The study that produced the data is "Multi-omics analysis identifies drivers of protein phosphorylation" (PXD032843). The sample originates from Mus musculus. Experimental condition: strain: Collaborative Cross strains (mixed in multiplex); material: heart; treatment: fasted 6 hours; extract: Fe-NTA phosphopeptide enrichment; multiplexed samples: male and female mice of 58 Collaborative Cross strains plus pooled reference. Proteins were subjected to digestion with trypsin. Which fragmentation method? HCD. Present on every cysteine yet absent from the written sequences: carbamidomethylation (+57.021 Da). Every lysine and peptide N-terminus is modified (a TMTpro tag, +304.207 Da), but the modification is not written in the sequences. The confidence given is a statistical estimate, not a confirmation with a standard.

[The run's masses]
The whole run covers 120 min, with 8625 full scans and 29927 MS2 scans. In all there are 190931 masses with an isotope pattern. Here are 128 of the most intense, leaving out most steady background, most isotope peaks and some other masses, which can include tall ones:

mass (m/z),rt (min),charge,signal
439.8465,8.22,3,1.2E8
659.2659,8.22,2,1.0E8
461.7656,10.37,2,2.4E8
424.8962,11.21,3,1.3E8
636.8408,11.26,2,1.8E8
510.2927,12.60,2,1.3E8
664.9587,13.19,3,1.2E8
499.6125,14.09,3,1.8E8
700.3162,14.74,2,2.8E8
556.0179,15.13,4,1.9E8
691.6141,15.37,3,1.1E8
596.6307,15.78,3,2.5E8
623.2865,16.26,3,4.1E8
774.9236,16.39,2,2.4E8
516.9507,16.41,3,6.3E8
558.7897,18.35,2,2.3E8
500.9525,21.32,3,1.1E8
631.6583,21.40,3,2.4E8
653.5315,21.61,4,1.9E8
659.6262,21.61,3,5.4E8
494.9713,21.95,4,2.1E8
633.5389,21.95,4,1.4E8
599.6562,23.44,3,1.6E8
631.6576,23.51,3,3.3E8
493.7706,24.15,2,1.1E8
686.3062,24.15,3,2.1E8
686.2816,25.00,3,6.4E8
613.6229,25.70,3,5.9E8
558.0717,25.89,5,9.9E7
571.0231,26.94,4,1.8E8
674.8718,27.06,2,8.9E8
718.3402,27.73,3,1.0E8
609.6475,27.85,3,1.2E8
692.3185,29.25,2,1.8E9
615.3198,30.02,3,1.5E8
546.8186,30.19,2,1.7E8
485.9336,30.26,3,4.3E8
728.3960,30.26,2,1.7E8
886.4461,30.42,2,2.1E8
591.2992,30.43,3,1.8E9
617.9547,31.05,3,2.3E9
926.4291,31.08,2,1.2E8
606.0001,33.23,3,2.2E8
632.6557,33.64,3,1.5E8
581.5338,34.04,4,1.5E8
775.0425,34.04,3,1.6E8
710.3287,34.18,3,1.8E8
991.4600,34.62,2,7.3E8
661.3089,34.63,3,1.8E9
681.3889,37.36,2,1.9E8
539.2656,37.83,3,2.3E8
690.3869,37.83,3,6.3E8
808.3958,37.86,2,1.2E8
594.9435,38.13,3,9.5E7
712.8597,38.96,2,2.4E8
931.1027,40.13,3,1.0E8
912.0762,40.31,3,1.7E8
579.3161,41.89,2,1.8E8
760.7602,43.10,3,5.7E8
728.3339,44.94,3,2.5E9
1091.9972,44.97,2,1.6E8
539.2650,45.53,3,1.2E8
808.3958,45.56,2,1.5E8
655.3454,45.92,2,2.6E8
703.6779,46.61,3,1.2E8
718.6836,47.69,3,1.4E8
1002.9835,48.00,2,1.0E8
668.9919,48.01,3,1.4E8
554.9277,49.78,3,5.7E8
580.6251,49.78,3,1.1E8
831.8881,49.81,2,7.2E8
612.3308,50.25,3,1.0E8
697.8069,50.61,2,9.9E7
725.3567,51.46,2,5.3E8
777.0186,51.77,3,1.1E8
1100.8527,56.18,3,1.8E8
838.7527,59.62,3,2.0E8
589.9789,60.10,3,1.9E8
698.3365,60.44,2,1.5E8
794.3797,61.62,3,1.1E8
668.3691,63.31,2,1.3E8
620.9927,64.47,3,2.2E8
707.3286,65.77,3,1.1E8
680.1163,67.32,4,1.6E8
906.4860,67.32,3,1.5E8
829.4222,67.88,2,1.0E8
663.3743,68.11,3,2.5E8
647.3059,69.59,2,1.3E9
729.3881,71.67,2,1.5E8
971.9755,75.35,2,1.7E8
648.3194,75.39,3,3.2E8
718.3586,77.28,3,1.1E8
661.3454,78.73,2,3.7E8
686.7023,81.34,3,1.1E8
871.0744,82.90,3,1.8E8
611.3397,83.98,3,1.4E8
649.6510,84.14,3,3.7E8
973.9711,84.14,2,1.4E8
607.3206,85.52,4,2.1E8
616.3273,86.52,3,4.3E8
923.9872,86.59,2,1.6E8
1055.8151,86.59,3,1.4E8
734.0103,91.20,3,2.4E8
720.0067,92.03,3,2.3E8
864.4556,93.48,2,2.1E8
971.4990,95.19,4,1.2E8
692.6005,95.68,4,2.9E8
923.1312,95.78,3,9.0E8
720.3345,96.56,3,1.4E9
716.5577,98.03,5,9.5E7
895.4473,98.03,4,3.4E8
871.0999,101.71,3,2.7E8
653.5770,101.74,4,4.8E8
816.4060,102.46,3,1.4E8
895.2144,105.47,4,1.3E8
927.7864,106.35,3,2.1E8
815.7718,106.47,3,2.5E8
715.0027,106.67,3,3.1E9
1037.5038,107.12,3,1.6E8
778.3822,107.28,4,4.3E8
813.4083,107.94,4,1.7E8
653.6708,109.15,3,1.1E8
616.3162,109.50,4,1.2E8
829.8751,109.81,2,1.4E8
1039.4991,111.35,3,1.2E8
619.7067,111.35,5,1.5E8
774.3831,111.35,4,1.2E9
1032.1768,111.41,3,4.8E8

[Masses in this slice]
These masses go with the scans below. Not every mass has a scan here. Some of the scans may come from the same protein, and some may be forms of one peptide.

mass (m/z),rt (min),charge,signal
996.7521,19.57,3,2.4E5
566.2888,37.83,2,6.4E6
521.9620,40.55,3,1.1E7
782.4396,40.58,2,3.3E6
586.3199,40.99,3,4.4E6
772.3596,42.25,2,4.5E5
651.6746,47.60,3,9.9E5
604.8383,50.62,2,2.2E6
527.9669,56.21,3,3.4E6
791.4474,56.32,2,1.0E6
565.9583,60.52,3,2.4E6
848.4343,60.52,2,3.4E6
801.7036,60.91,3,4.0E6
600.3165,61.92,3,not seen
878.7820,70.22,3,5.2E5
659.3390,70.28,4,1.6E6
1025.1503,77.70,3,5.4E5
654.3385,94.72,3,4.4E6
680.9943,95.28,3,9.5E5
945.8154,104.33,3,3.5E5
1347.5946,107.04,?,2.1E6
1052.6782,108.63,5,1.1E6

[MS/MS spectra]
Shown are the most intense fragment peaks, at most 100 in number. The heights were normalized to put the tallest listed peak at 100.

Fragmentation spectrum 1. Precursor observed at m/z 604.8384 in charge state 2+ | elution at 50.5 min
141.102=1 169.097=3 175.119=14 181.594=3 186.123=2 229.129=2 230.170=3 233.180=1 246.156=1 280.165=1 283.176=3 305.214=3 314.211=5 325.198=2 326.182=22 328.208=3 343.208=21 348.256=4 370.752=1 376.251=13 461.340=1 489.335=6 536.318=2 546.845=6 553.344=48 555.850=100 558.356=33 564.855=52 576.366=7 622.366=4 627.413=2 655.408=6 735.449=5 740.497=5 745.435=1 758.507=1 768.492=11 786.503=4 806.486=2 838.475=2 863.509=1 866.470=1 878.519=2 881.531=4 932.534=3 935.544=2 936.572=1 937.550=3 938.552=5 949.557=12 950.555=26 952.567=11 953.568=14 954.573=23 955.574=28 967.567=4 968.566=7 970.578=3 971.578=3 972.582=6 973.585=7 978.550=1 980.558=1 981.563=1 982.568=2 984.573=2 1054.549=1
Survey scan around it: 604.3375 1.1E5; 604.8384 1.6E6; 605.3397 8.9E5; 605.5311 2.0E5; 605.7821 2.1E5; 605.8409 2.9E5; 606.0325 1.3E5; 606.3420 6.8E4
Candidate sequences:
- ALS(ph)PLPAR (confidence 0.99)
Source protein: Pleckstrin homology-like domain family B member 1 (Phldb1, Q6PDH0)
Peak assignments: 175.119 y1, 246.156 y2, 343.208 y3, 553.344 y5, 376.251 b1, 489.335 b2, 866.470 b5, 229.129 y2-NH3, 325.198 y3-H2O, 326.182 y3-NH3, 536.318 y5-NH3, 622.366 y6-H3PO4, 735.449 y7-H3PO4, 558.356 b3-H3PO4, 655.408 b4-H3PO4, 768.492 b5-H3PO4, 348.256 a1, 461.340 a2, 838.475 a5, 555.850 precursor-H3PO4++, 141.102 internal PA-CO, 169.097 internal PA, 305.214 tag ion

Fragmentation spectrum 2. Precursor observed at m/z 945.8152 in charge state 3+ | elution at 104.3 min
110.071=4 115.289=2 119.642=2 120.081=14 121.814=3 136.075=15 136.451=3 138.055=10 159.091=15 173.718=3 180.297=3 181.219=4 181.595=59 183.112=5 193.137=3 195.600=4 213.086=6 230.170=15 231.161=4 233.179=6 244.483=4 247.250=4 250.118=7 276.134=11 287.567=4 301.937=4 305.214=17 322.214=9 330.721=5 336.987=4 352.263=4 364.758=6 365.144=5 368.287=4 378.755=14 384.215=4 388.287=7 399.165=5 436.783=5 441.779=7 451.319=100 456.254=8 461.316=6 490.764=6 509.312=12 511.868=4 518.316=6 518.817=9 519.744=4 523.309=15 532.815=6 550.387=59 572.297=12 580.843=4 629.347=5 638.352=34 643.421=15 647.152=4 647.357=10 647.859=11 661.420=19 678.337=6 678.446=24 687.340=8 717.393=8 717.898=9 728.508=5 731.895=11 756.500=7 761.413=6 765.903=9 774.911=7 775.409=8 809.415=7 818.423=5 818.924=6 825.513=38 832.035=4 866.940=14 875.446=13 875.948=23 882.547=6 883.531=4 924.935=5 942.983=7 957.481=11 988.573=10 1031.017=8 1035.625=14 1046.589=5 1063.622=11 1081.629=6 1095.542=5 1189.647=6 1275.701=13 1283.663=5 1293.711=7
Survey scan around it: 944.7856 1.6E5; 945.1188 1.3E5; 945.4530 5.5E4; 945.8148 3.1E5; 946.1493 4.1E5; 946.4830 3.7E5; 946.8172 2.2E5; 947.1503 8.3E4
Candidate sequences:
- RLS(ph)LGSYPDWSSNYFQVK (confidence 0.99)
Source protein: FAD synthase (Flad1, Q8R123)
Peak assignments: 451.319 y1, 550.387 y2, 678.446 y3, 825.513 y4, 988.573 y5, 1189.647 y7, 461.316 b1, 231.161 b1++, 456.254 b5++, 687.340 b9++, 661.420 y3-NH3, 643.421 b3-H3PO4, 322.214 b3-H3PO4++, 756.500 b4-H3PO4, 378.755 b4-H3PO4++, 490.764 b6-H2O++, 1063.622 b7-H3PO4, 572.297 b7-H2O++, 580.843 b8-H3PO4++, 1275.701 b9-H3PO4, 638.352 b9-H3PO4++, 678.337 b9-H2O++, 774.911 b11-H3PO4++, 818.423 b12-H3PO4++, 875.446 b13-H3PO4++, 213.086 internal PD, 276.134 internal FQ, 365.144 internal SNY, 399.165 internal PDW, 120.081 imm(F), 136.075 imm(Y), 159.091 imm(W), 305.214 tag ion, 775.409 b11-H3PO4++ M+1, 818.924 b12-H3PO4++ M+1, 875.948 b13-H3PO4++ M+1

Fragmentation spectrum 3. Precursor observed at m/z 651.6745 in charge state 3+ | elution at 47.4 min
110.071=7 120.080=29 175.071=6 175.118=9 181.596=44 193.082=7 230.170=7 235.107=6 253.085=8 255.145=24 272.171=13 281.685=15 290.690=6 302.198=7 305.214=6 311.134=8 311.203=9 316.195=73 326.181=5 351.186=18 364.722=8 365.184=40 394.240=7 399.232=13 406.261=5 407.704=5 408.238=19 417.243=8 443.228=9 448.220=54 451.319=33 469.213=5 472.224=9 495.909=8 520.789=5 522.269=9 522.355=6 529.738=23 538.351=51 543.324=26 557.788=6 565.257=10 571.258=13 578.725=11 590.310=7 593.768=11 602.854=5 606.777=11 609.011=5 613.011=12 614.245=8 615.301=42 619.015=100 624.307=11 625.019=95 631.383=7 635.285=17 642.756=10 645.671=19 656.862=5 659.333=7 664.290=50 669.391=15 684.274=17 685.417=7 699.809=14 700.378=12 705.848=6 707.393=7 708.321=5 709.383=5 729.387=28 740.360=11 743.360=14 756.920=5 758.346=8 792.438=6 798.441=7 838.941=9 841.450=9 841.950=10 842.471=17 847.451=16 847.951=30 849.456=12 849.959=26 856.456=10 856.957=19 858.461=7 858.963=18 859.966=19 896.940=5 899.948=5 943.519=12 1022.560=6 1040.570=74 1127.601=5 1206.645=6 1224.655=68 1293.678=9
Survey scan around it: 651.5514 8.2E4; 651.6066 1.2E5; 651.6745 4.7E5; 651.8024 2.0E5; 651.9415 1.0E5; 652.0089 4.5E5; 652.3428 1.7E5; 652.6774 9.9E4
Candidate sequences:
- TRS(ph)PSPTLGESLAPR (confidence 0.99)
Source protein: Pleckstrin homology-like domain family B member 1 (Phldb1, Q6PDH0)
Peak assignments: 175.118 y1, 272.171 y2, 543.324 y5, 729.387 y7, 842.471 y8, 943.519 y9, 1040.570 y10, 520.789 y10++, 1127.601 y11, 406.261 b1, 281.685 b2++, 365.184 b3++, 705.848 b10++, 255.145 y2-NH3, 326.181 y3-NH3, 1022.560 y10-H2O, 1206.645 y12-H2O, 1293.678 y13-H3PO4, 631.383 b3-H3PO4, 316.195 b3-H3PO4++, 364.722 b4-H3PO4++, 408.238 b5-H3PO4++, 448.220 b5-H2O++, 656.862 b10-H3PO4++, 700.378 b11-H3PO4++, 740.360 b11-H2O++, 756.920 b12-H3PO4++, 792.438 b13-H3PO4++, 619.015 precursor-H3PO4+++, 645.671 precursor-H2O+++, 305.214 tag ion

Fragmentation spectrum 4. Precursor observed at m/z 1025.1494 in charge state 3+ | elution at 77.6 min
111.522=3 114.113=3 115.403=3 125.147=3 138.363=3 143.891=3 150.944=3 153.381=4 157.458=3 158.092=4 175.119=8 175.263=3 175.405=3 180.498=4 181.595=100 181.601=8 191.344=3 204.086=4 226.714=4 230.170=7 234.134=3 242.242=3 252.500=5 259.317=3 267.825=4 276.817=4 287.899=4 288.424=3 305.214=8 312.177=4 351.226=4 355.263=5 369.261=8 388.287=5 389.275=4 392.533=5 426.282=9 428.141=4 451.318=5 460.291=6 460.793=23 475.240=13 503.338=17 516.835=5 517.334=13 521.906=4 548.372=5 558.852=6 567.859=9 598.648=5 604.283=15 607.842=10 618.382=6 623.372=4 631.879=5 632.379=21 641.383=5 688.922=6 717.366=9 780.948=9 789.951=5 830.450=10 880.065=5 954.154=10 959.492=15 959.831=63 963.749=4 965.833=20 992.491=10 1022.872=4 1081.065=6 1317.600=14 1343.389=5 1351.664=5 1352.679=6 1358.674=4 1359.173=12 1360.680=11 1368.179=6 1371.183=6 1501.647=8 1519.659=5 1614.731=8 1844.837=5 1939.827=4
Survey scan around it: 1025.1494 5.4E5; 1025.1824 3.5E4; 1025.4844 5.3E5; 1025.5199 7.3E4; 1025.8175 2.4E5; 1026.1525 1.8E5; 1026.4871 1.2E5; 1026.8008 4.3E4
Candidate sequences:
- KNS(ph)ITEIS(ph)DNEDELLEYHR (confidence 0.99)
Source protein: Pleckstrin homology-like domain family B member 1 (Phldb1, Q6PDH0)
Peak assignments: 175.119 y1, 312.177 y2, 475.240 y3, 604.283 y4, 717.366 y5, 830.450 y6, 959.492 y7, 1317.600 y10, 369.261 b1++, 426.282 b2++, 158.092 y1-NH3, 1501.647 y12-H3PO4, 1614.731 y13-H3PO4, 1844.837 y15-H3PO4, 460.793 b3-H3PO4++, 517.334 b4-H3PO4++, 567.859 b5-H3PO4++, 607.842 b5-H2O++, 632.379 b6-H3PO4++, 688.922 b7-H3PO4++, 992.491 precursor-H3PO4+++, 305.214 tag ion

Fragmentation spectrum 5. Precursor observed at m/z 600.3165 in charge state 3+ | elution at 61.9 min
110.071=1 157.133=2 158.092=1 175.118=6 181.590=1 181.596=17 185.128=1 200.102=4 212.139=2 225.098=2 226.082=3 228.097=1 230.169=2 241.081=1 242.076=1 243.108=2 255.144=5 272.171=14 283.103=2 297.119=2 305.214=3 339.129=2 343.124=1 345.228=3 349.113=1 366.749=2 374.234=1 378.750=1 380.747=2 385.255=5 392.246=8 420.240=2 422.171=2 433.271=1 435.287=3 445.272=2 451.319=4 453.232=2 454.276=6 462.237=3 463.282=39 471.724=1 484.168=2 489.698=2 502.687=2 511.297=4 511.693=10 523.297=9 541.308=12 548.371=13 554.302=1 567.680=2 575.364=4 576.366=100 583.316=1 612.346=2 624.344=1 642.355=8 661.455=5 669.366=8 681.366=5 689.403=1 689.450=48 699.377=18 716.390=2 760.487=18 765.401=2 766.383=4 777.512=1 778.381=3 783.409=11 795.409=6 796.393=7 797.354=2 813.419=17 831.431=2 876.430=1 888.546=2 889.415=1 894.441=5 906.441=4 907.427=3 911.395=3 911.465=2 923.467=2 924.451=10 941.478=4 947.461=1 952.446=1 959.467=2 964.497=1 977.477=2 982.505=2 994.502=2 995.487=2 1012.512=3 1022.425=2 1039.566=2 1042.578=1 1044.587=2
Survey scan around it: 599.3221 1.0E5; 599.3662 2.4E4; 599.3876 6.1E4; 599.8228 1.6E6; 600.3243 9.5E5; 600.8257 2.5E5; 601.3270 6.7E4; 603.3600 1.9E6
Candidate sequences:
- SALLAQNGTSS(ph)LPR (confidence 0.90)
- SALLAQNGTS(ph)SLPR (confidence 0.10)
Source protein: Pleckstrin homology-like domain family B member 1 (Phldb1, Q6PDH0)
Peak assignments for the leading candidate: 175.118 y1, 272.171 y2, 385.255 y3, 797.354 y7, 911.395 y8, 392.246 b1, 463.282 b2, 576.366 b3, 689.450 b4, 760.487 b5, 888.546 b6, 158.092 y1-NH3, 255.144 y2-NH3, 454.276 y4-H3PO4, 541.308 y5-H3PO4, 642.355 y6-H3PO4, 699.377 y7-H3PO4, 813.419 y8-H3PO4, 941.478 y9-H3PO4, 1022.425 y9-NH3, 1012.512 y10-H3PO4, 445.272 b2-H2O, 1042.578 b8-NH3, 435.287 a2, 548.371 a3, 661.455 a4, 157.133 internal AL-CO, 185.128 internal AL, 200.102 internal AQ, 243.108 internal QN, 305.214 tag ion

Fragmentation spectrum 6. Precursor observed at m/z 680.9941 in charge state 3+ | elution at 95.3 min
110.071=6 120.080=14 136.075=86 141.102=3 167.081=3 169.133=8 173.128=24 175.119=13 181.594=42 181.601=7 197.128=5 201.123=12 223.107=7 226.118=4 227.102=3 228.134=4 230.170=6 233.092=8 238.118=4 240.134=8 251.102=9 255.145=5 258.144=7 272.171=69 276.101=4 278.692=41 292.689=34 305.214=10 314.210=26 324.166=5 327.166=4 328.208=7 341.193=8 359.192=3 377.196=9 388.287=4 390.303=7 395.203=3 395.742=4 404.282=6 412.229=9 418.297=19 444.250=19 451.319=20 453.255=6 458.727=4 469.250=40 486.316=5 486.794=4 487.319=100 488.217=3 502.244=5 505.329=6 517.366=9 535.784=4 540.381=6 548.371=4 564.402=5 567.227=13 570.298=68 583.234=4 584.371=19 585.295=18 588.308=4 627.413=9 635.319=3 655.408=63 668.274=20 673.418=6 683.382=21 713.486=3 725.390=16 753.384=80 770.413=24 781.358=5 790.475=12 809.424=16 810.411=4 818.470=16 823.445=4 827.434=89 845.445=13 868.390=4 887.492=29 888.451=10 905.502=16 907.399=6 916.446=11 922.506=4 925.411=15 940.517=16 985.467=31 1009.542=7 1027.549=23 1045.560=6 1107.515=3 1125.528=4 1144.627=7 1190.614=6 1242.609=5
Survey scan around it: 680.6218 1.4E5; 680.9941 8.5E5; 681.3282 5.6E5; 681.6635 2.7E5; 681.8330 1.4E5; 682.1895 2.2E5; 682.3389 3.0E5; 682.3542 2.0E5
Candidate sequences:
- LS(ph)PAYSLGSLTGAS(ph)PR (confidence 0.99)
Source protein: Pleckstrin homology-like domain family B member 1 (Phldb1, Q6PDH0)
Peak assignments: 175.119 y1, 272.171 y2, 567.227 y5, 668.274 y6, 781.358 y7, 868.390 y8, 925.411 y9, 1125.528 y11, 418.297 b1, 585.295 b2, 753.384 b4, 916.446 b5, 255.145 y2-NH3, 341.193 y3-H3PO4, 412.229 y4-H3PO4, 469.250 y5-H3PO4, 570.298 y6-H3PO4, 683.382 y7-H3PO4, 770.413 y8-H3PO4, 827.434 y9-H3PO4, 907.399 y9-H2O, 940.517 y10-H3PO4, 1027.549 y11-H3PO4, 1107.515 y11-H2O, 1190.614 y12-H3PO4, 487.319 b2-H3PO4, 584.371 b3-H3PO4, 655.408 b4-H3PO4, 818.470 b5-H3PO4, 905.502 b6-H3PO4, 985.467 b6-H2O, 1242.609 b9-H2O, 390.303 a1, 725.390 a4, 888.451 a5, 173.128 internal SL-CO, 201.123 internal SL, 223.107 internal YS-CO, 233.092 internal YS-H2O, 240.134 internal SLG-H2O, 251.102 internal YS, 258.144 internal SLG, 359.192 internal GSLT, 136.075 imm(Y), 305.214 tag ion

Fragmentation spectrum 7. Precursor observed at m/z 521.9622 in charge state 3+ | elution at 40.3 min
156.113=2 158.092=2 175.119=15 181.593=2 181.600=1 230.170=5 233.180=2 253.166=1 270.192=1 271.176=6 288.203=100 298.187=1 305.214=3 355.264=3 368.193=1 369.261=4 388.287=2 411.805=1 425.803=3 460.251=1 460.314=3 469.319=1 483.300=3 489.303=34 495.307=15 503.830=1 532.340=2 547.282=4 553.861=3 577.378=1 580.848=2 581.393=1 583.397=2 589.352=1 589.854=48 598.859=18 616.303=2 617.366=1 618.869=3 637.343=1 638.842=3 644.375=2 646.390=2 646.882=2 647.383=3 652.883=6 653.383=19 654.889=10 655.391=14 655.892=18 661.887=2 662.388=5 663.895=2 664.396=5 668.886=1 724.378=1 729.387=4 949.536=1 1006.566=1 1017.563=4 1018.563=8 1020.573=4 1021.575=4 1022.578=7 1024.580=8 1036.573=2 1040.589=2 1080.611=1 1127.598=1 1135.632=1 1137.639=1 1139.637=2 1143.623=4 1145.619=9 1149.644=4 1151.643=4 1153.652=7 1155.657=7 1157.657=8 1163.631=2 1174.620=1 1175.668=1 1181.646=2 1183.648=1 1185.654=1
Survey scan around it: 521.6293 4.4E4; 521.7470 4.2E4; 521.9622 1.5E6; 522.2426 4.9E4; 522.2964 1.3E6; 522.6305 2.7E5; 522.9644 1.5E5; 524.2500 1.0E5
Candidate sequences:
- KLS(ph)SGDLR (confidence 0.95)
Source protein: Pleckstrin homology-like domain family B member 1 (Phldb1, Q6PDH0)
Peak assignments: 175.119 y1, 288.203 y2, 460.251 y4, 547.282 y5, 369.261 b1++, 425.803 b2++, 638.842 b6++, 158.092 y1-NH3, 270.192 y2-H2O, 271.176 y2-NH3, 616.303 y6-H3PO4, 729.387 y7-H3PO4, 460.314 b3-H3PO4++, 503.830 b4-H3PO4++, 532.340 b5-H3PO4++, 589.854 b6-H3PO4++, 646.390 b7-H3PO4++, 489.303 precursor-H3PO4+++, 305.214 tag ion

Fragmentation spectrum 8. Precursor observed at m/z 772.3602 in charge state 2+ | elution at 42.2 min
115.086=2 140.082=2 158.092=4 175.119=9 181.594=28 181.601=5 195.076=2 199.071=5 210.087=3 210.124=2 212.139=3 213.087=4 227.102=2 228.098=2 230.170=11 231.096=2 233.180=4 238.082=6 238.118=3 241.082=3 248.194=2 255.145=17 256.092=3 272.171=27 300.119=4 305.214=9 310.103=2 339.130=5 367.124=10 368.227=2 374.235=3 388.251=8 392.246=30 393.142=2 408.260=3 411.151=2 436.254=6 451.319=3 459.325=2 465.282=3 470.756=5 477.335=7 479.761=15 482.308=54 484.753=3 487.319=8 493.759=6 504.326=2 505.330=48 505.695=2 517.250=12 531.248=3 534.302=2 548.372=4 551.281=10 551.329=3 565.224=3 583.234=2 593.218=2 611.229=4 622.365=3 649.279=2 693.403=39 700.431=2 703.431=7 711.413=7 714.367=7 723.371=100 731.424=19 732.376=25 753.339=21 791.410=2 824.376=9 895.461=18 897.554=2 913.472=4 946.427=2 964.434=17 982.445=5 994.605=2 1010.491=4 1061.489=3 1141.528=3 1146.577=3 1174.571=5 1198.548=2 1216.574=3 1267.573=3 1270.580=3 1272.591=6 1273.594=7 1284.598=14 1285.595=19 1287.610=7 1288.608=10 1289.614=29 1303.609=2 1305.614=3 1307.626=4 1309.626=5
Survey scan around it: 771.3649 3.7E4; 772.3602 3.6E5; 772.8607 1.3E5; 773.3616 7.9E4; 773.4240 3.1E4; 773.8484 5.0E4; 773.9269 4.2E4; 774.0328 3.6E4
Candidate sequences:
- MDSDAAS(ph)PLPR (confidence 0.99)
Source protein: Pleckstrin homology-like domain family B member 1 (Phldb1, Q6PDH0)
Peak assignments: 175.119 y1, 272.171 y2, 482.308 y4, 436.254 b1, 551.281 b2, 753.339 b4, 824.376 b5, 158.092 y1-NH3, 255.145 y2-NH3, 368.227 y3-NH3, 465.282 y4-NH3, 551.329 y5-H3PO4, 622.365 y6-H3PO4, 693.403 y7-H3PO4, 895.461 y9-H3PO4, 1010.491 y10-H3PO4, 964.434 b7-H3PO4, 1061.489 b8-H3PO4, 1174.571 b9-H3PO4, 408.260 a1, 723.371 precursor-H3PO4++, 305.214 tag ion

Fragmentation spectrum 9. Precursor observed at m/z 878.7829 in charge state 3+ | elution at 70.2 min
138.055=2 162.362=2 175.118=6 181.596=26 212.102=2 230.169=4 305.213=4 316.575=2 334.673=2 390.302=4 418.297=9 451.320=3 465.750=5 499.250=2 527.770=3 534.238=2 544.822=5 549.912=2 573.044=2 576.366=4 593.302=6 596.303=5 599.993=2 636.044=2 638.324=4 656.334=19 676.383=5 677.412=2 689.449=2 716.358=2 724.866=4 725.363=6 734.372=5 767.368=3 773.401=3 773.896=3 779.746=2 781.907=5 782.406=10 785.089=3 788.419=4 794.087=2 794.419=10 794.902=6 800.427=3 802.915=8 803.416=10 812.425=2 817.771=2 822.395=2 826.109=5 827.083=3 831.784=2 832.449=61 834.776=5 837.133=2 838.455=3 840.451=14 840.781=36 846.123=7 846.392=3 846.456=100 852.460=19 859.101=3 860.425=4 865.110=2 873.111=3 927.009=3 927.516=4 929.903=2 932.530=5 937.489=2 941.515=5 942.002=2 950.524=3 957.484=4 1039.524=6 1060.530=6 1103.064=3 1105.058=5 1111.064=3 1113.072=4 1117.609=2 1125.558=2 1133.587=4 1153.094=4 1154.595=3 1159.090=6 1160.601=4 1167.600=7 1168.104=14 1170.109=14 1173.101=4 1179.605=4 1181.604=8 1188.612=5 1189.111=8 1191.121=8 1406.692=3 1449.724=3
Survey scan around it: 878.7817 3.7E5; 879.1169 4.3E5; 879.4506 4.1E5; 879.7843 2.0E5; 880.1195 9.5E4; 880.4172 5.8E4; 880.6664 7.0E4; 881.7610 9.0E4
Candidate sequences:
- IGTLQDRPPS(ph)PFREPPGTER (confidence 0.99)
Source protein: Pleckstrin homology-like domain family B member 1 (Phldb1, Q6PDH0)
Peak assignments: 175.118 y1, 656.334 y6, 593.302 y10++, 418.297 b1, 576.366 b3, 689.449 b4, 932.530 b6, 544.822 b7++, 773.896 b11++, 638.324 y6-H2O, 767.368 y7-H2O, 724.866 y13-H3PO4++, 802.915 y14-H3PO4++, 860.425 y15-H3PO4++, 676.383 b10-H3PO4++, 390.302 a1, 846.123 precursor-H3PO4+++, 873.111 precursor-NH3+++, 305.213 tag ion, 725.363 y13-H3PO4++ M+1, 803.416 y14-H3PO4++ M+1

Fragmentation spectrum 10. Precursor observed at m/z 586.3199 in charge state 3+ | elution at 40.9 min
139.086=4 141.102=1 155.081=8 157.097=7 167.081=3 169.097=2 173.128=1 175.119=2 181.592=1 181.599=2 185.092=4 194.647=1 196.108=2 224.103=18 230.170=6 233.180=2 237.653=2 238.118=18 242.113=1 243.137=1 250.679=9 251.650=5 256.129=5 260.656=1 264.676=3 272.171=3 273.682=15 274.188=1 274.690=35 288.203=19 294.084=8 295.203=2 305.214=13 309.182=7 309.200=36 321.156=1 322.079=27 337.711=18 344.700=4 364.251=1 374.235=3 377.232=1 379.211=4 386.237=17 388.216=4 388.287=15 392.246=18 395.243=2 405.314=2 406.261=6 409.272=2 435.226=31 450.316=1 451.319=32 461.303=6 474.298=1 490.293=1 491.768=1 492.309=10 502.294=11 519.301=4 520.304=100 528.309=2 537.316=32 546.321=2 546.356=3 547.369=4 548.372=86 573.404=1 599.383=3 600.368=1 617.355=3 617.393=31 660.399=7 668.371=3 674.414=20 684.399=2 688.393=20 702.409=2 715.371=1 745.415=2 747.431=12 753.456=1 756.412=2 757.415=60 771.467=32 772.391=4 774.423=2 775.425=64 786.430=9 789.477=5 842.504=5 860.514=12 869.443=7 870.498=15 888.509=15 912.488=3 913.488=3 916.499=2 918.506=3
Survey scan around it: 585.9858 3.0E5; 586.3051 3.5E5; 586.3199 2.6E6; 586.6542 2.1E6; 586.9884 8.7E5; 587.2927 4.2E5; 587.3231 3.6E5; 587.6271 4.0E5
Candidate sequences:
- SQPASIPGS(ph)PK (confidence 0.99)
Source protein: Pleckstrin homology-like domain family B member 1 (Phldb1, Q6PDH0)
Peak assignments: 451.319 y1, 548.372 y2, 274.690 y2++, 715.371 y3, 772.391 y4, 869.443 y5, 435.226 y5++, 491.768 y6++, 392.246 b1, 520.304 b2, 617.355 b3, 688.393 b4, 775.425 b5, 888.509 b6, 617.393 y3-H3PO4, 309.200 y3-H3PO4++, 674.414 y4-H3PO4, 337.711 y4-H3PO4++, 771.467 y5-H3PO4, 386.237 y5-H3PO4++, 502.294 b2-H2O, 757.415 b5-H2O, 870.498 b6-H2O, 364.251 a1, 492.309 a2, 660.399 a4, 747.431 a5, 860.514 a6, 141.102 internal PA-CO, 155.081 internal PG, 169.097 internal PA, 238.118 internal PAS-H2O, 256.129 internal PAS, 322.079 internal PGS(ph), 305.214 tag ion

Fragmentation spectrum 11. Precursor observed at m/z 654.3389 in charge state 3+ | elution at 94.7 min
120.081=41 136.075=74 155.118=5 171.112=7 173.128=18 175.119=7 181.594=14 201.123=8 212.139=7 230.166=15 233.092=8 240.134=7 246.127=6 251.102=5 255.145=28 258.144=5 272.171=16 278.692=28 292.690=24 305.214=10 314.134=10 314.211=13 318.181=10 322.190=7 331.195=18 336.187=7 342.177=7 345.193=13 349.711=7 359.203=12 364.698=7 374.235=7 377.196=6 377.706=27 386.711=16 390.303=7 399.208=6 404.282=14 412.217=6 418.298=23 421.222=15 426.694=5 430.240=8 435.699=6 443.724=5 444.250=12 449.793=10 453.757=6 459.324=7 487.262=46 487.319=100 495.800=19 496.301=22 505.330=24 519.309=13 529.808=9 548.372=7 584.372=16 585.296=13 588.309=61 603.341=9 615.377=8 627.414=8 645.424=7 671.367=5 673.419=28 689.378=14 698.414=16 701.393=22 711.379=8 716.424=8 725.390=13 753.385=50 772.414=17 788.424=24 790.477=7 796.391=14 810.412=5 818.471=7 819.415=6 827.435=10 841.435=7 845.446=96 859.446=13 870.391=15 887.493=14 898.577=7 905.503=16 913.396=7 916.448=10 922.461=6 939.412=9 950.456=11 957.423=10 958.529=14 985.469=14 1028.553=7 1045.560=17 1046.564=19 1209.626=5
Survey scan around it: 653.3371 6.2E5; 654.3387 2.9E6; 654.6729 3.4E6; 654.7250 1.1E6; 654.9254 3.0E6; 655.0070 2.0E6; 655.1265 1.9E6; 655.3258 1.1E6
Against scan 6, this peptide measures about 79.97 Da lighter. Shared peaks include that scan's b1, b2, b4, b5, y1 and y2. Moved by the same mass: that scan's y5 to 487.262, y6 to 588.309, y7 to 701.393, y8 to 788.424, y9 to 845.446.
Candidate sequences:
- LS(ph)PAYSLGSLTGASPR (confidence 0.99)
Source protein: Pleckstrin homology-like domain family B member 1 (Phldb1, Q6PDH0)
Peak assignments: 175.119 y1, 272.171 y2, 359.203 y3, 430.240 y4, 487.262 y5, 588.309 y6, 701.393 y7, 788.424 y8, 845.446 y9, 958.529 y10, 1045.560 y11, 418.298 b1, 585.296 b2, 753.385 b4, 916.448 b5, 255.145 y2-NH3, 342.177 y3-NH3, 827.435 y9-H2O, 487.319 b2-H3PO4, 584.372 b3-H3PO4, 818.471 b5-H3PO4, 905.503 b6-H3PO4, 985.469 b6-H2O, 390.303 a1, 725.390 a4, 171.112 internal LG, 173.128 internal SL-CO, 201.123 internal SL, 233.092 internal YS-H2O, 240.134 internal SLG-H2O, 251.102 internal YS, 258.144 internal SLG, 136.075 imm(Y), 305.214 tag ion, 1046.564 y11 M+1

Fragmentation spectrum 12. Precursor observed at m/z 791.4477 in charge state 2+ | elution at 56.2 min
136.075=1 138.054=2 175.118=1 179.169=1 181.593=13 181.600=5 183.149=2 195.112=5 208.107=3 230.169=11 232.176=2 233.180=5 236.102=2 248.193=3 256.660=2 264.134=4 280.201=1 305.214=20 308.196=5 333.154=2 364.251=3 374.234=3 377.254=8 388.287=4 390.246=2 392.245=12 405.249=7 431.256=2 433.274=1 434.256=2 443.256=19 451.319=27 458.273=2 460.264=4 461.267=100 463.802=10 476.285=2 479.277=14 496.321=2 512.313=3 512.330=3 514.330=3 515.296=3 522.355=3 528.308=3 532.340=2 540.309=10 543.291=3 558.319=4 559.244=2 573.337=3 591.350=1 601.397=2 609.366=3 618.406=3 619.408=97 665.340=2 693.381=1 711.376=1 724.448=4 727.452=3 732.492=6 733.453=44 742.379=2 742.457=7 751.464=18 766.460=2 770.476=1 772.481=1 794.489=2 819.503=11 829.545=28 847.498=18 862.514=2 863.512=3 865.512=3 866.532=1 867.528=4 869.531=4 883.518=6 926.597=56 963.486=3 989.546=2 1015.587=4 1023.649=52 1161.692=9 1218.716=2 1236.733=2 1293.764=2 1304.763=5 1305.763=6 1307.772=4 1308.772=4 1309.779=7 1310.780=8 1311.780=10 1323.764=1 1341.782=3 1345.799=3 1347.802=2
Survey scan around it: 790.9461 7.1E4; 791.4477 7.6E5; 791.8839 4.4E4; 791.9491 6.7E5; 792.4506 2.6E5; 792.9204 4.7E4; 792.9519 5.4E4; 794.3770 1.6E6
Candidate sequences:
- SS(ph)PPPLPAK (confidence 0.98)
Source protein: Pleckstrin homology-like domain family B member 1 (Phldb1, Q6PDH0)
Peak assignments: 451.319 y1, 522.355 y2, 619.408 y3, 732.492 y4, 829.545 y5, 926.597 y6, 463.802 y6++, 1023.649 y7, 512.330 y7++, 392.245 b1, 559.244 b2, 963.486 b6, 601.397 y3-H2O, 461.267 b2-H3PO4, 558.319 b3-H3PO4, 865.512 b6-H3PO4, 364.251 a1, 742.457 precursor-H3PO4++, 195.112 internal PP, 308.196 internal PPL, 405.249 internal PPPL, 476.285 internal PPLPA, 573.337 internal PPPLPA, 305.214 tag ion

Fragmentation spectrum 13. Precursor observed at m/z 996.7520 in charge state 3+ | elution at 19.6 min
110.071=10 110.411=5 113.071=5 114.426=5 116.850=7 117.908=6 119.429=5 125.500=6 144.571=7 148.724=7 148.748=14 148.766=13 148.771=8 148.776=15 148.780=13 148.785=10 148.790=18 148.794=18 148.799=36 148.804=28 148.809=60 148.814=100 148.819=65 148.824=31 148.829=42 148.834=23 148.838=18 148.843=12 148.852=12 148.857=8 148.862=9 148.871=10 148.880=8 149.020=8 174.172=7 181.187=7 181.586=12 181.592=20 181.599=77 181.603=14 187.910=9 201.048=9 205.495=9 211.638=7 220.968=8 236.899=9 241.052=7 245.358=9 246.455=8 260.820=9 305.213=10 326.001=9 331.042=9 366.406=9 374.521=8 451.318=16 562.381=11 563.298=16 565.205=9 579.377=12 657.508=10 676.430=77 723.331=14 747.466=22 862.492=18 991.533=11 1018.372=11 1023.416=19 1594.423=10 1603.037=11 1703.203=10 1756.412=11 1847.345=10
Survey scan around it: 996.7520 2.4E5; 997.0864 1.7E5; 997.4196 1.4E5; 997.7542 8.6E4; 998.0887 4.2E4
Candidate sequences:
- EECS(ph)S(ph)TESTQQEHEDAPGAK (confidence 0.25)
- EECS(ph)STES(ph)TQQEHEDAPGAK (confidence 0.15)
- EECSS(ph)TES(ph)TQQEHEDAPGAK (confidence 0.15)
- EECS(ph)ST(ph)ESTQQEHEDAPGAK (confidence 0.10)
- other (confidence 0.35)
Source protein: Pleckstrin homology-like domain family B member 1 (Phldb1, Q6PDH0), if the peptide is right
Peak assignments for the leading candidate: 451.318 y1, 579.377 y3, 676.430 y4, 747.466 y5, 862.492 y6, 991.533 y7, 563.298 b2, 723.331 b3, 110.071 imm(H), 305.213 tag ion

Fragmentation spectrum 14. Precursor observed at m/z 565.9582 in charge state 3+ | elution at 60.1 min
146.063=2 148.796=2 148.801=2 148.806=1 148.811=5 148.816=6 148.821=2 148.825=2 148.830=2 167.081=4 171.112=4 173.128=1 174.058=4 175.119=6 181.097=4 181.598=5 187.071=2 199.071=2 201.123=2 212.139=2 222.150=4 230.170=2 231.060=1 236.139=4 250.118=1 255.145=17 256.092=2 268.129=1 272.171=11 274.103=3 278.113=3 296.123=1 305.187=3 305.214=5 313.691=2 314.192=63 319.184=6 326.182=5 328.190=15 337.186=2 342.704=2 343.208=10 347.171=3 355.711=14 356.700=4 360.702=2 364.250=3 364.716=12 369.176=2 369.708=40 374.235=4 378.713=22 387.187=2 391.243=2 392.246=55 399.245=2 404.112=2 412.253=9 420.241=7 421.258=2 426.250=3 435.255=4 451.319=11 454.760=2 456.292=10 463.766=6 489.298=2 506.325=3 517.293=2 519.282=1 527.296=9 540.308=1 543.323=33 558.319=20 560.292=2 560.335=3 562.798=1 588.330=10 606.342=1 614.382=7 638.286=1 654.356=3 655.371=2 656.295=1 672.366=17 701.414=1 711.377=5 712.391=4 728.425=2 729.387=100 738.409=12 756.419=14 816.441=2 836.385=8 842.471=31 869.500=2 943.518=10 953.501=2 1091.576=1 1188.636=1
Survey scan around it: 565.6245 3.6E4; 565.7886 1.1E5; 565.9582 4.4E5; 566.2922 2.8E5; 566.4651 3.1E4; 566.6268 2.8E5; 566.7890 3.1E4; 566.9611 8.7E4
Against scan 3, this peptide measures about 257.15 Da lighter. Shared peaks include that scan's y1, y2, y5, y7, y8 and y9.
Candidate sequences:
- SPS(ph)PTLGESLAPR (confidence 0.98)
Source protein: Pleckstrin homology-like domain family B member 1 (Phldb1, Q6PDH0)
Peak assignments: 175.119 y1, 272.171 y2, 343.208 y3, 456.292 y4, 543.323 y5, 672.366 y6, 729.387 y7, 842.471 y8, 943.518 y9, 392.246 b1, 489.298 b2, 656.295 b3, 255.145 y2-NH3, 326.182 y3-NH3, 654.356 y6-H2O, 711.377 y7-H2O, 558.319 b3-H3PO4, 638.286 b3-H2O, 655.371 b4-H3PO4, 756.419 b5-H3PO4, 836.385 b5-H2O, 869.500 b6-H3PO4, 364.250 a1, 171.112 internal LG, 173.128 internal SL-CO, 187.071 internal GE, 201.123 internal SL, 256.092 internal GES-H2O, 274.103 internal GES, 387.187 internal LGES, 305.214 tag ion

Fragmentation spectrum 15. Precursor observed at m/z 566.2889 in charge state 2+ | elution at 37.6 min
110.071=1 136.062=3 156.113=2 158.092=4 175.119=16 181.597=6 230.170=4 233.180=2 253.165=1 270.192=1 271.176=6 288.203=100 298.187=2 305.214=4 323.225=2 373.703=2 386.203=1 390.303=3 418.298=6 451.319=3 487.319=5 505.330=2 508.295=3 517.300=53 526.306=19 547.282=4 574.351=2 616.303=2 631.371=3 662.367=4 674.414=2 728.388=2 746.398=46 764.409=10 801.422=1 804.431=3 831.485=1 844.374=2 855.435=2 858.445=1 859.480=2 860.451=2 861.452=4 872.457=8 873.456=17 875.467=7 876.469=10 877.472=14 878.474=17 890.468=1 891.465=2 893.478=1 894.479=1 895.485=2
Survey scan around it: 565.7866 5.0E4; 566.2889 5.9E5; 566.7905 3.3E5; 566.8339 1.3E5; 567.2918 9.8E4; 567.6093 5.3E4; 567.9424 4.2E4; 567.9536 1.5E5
Relative to scan 7, the neutral mass is about 432.30 Da lighter. Recurring here: scan 7's y1, y2 and y5.
Candidate sequences:
- LS(ph)SGDLR (confidence 0.70)
- LSS(ph)GDLR (confidence 0.30)
Source protein: Pleckstrin homology-like domain family B member 1 (Phldb1, Q6PDH0)
Peak assignments for the leading candidate: 175.119 y1, 288.203 y2, 547.282 y5, 418.298 b1, 844.374 b5, 158.092 y1-NH3, 270.192 y2-H2O, 271.176 y2-NH3, 386.203 y3-NH3, 616.303 y6-H3PO4, 487.319 b2-H3PO4, 574.351 b3-H3PO4, 631.371 b4-H3PO4, 746.398 b5-H3PO4, 859.480 b6-H3PO4, 390.303 a1, 517.300 precursor-H3PO4++, 305.214 tag ion

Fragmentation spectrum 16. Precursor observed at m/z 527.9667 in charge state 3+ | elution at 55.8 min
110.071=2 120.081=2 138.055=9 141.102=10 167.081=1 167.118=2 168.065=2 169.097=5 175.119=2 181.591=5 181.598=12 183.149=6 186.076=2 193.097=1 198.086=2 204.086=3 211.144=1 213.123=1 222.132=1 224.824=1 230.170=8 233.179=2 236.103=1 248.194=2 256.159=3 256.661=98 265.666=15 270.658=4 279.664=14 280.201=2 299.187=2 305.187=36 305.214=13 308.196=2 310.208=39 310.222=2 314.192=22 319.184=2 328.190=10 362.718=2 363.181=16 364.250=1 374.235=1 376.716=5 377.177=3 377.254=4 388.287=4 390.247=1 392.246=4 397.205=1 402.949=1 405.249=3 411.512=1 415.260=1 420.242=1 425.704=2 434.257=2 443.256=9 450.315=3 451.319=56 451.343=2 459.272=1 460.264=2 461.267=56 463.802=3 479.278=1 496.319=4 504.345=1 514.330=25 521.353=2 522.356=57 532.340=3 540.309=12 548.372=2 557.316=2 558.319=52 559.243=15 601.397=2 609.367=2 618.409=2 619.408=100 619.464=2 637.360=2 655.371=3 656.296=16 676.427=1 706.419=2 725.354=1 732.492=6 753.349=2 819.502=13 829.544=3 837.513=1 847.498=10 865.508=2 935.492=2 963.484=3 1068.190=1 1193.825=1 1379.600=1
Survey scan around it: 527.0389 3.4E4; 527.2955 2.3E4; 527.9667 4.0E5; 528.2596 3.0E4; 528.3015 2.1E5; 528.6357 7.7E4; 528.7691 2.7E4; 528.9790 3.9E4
The same neutral mass as scan 12, in a different charge state and at about the same time. Recurring here: scan 12's b2, b6, y1, y2, y3, y4, y5 and y6++.
Candidate sequences:
- SS(ph)PPPLPAK (confidence 0.98)
Source protein: Pleckstrin homology-like domain family B member 1 (Phldb1, Q6PDH0)
Peak assignments: 451.319 y1, 522.356 y2, 619.408 y3, 310.208 y3++, 732.492 y4, 829.544 y5, 463.802 y6++, 392.246 b1, 559.243 b2, 656.296 b3, 753.349 b4, 963.484 b6, 504.345 y2-H2O, 601.397 y3-H2O, 461.267 b2-H3PO4, 558.319 b3-H3PO4, 655.371 b4-H3PO4, 865.508 b6-H3PO4, 364.250 a1, 725.354 a4, 935.492 a6, 141.102 internal PA-CO, 169.097 internal PA, 183.149 internal PL-CO, 211.144 internal PL, 308.196 internal PPL, 405.249 internal PPPL, 305.214 tag ion

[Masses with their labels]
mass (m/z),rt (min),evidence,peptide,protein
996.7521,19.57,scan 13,EECS(ph)S(ph)TESTQQEHEDAPGAK (only a guess),"Phldb1, if the peptide is right"
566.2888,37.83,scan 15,LS(ph)SGDLR (site uncertain),Phldb1
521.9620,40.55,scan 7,KLS(ph)SGDLR,Phldb1
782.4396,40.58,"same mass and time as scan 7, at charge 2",KLS(ph)SGDLR,Phldb1
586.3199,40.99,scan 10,SQPASIPGS(ph)PK,Phldb1
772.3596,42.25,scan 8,MDSDAAS(ph)PLPR,Phldb1
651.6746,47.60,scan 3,TRS(ph)PSPTLGESLAPR,Phldb1
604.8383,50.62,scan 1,ALS(ph)PLPAR,Phldb1
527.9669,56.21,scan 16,SS(ph)PPPLPAK,Phldb1
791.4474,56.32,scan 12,SS(ph)PPPLPAK,Phldb1
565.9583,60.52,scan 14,SPS(ph)PTLGESLAPR,Phldb1
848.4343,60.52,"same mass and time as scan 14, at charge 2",SPS(ph)PTLGESLAPR,Phldb1
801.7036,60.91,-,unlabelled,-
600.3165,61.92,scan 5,SALLAQNGTSS(ph)LPR (site uncertain),Phldb1
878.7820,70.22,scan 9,IGTLQDRPPS(ph)PFREPPGTER,Phldb1
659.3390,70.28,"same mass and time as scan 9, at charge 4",IGTLQDRPPS(ph)PFREPPGTER,Phldb1
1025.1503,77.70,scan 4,KNS(ph)ITEIS(ph)DNEDELLEYHR,Phldb1
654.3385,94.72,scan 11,LS(ph)PAYSLGSLTGASPR,Phldb1
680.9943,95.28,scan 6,LS(ph)PAYSLGSLTGAS(ph)PR,Phldb1
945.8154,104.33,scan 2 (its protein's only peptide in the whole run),RLS(ph)LGSYPDWSSNYFQVK,Flad1 (rests on one peptide)
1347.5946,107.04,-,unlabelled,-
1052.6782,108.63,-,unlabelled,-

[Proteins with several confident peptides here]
- Scans 1, 3, 4, 5, 6, 7, 8, 9, 10, 11, 12, 14, 15 and 16: 12 peptides of Pleckstrin homology-like domain family B member 1 (Phldb1, Q6PDH0). These scans cover residues 374-384, 396-415, 470-477, 518-532, 540-555, 563-570, 578-596, 950-958, 970-980 and 1012-1025 of its 1371 residues. Scan 13 may belong here too.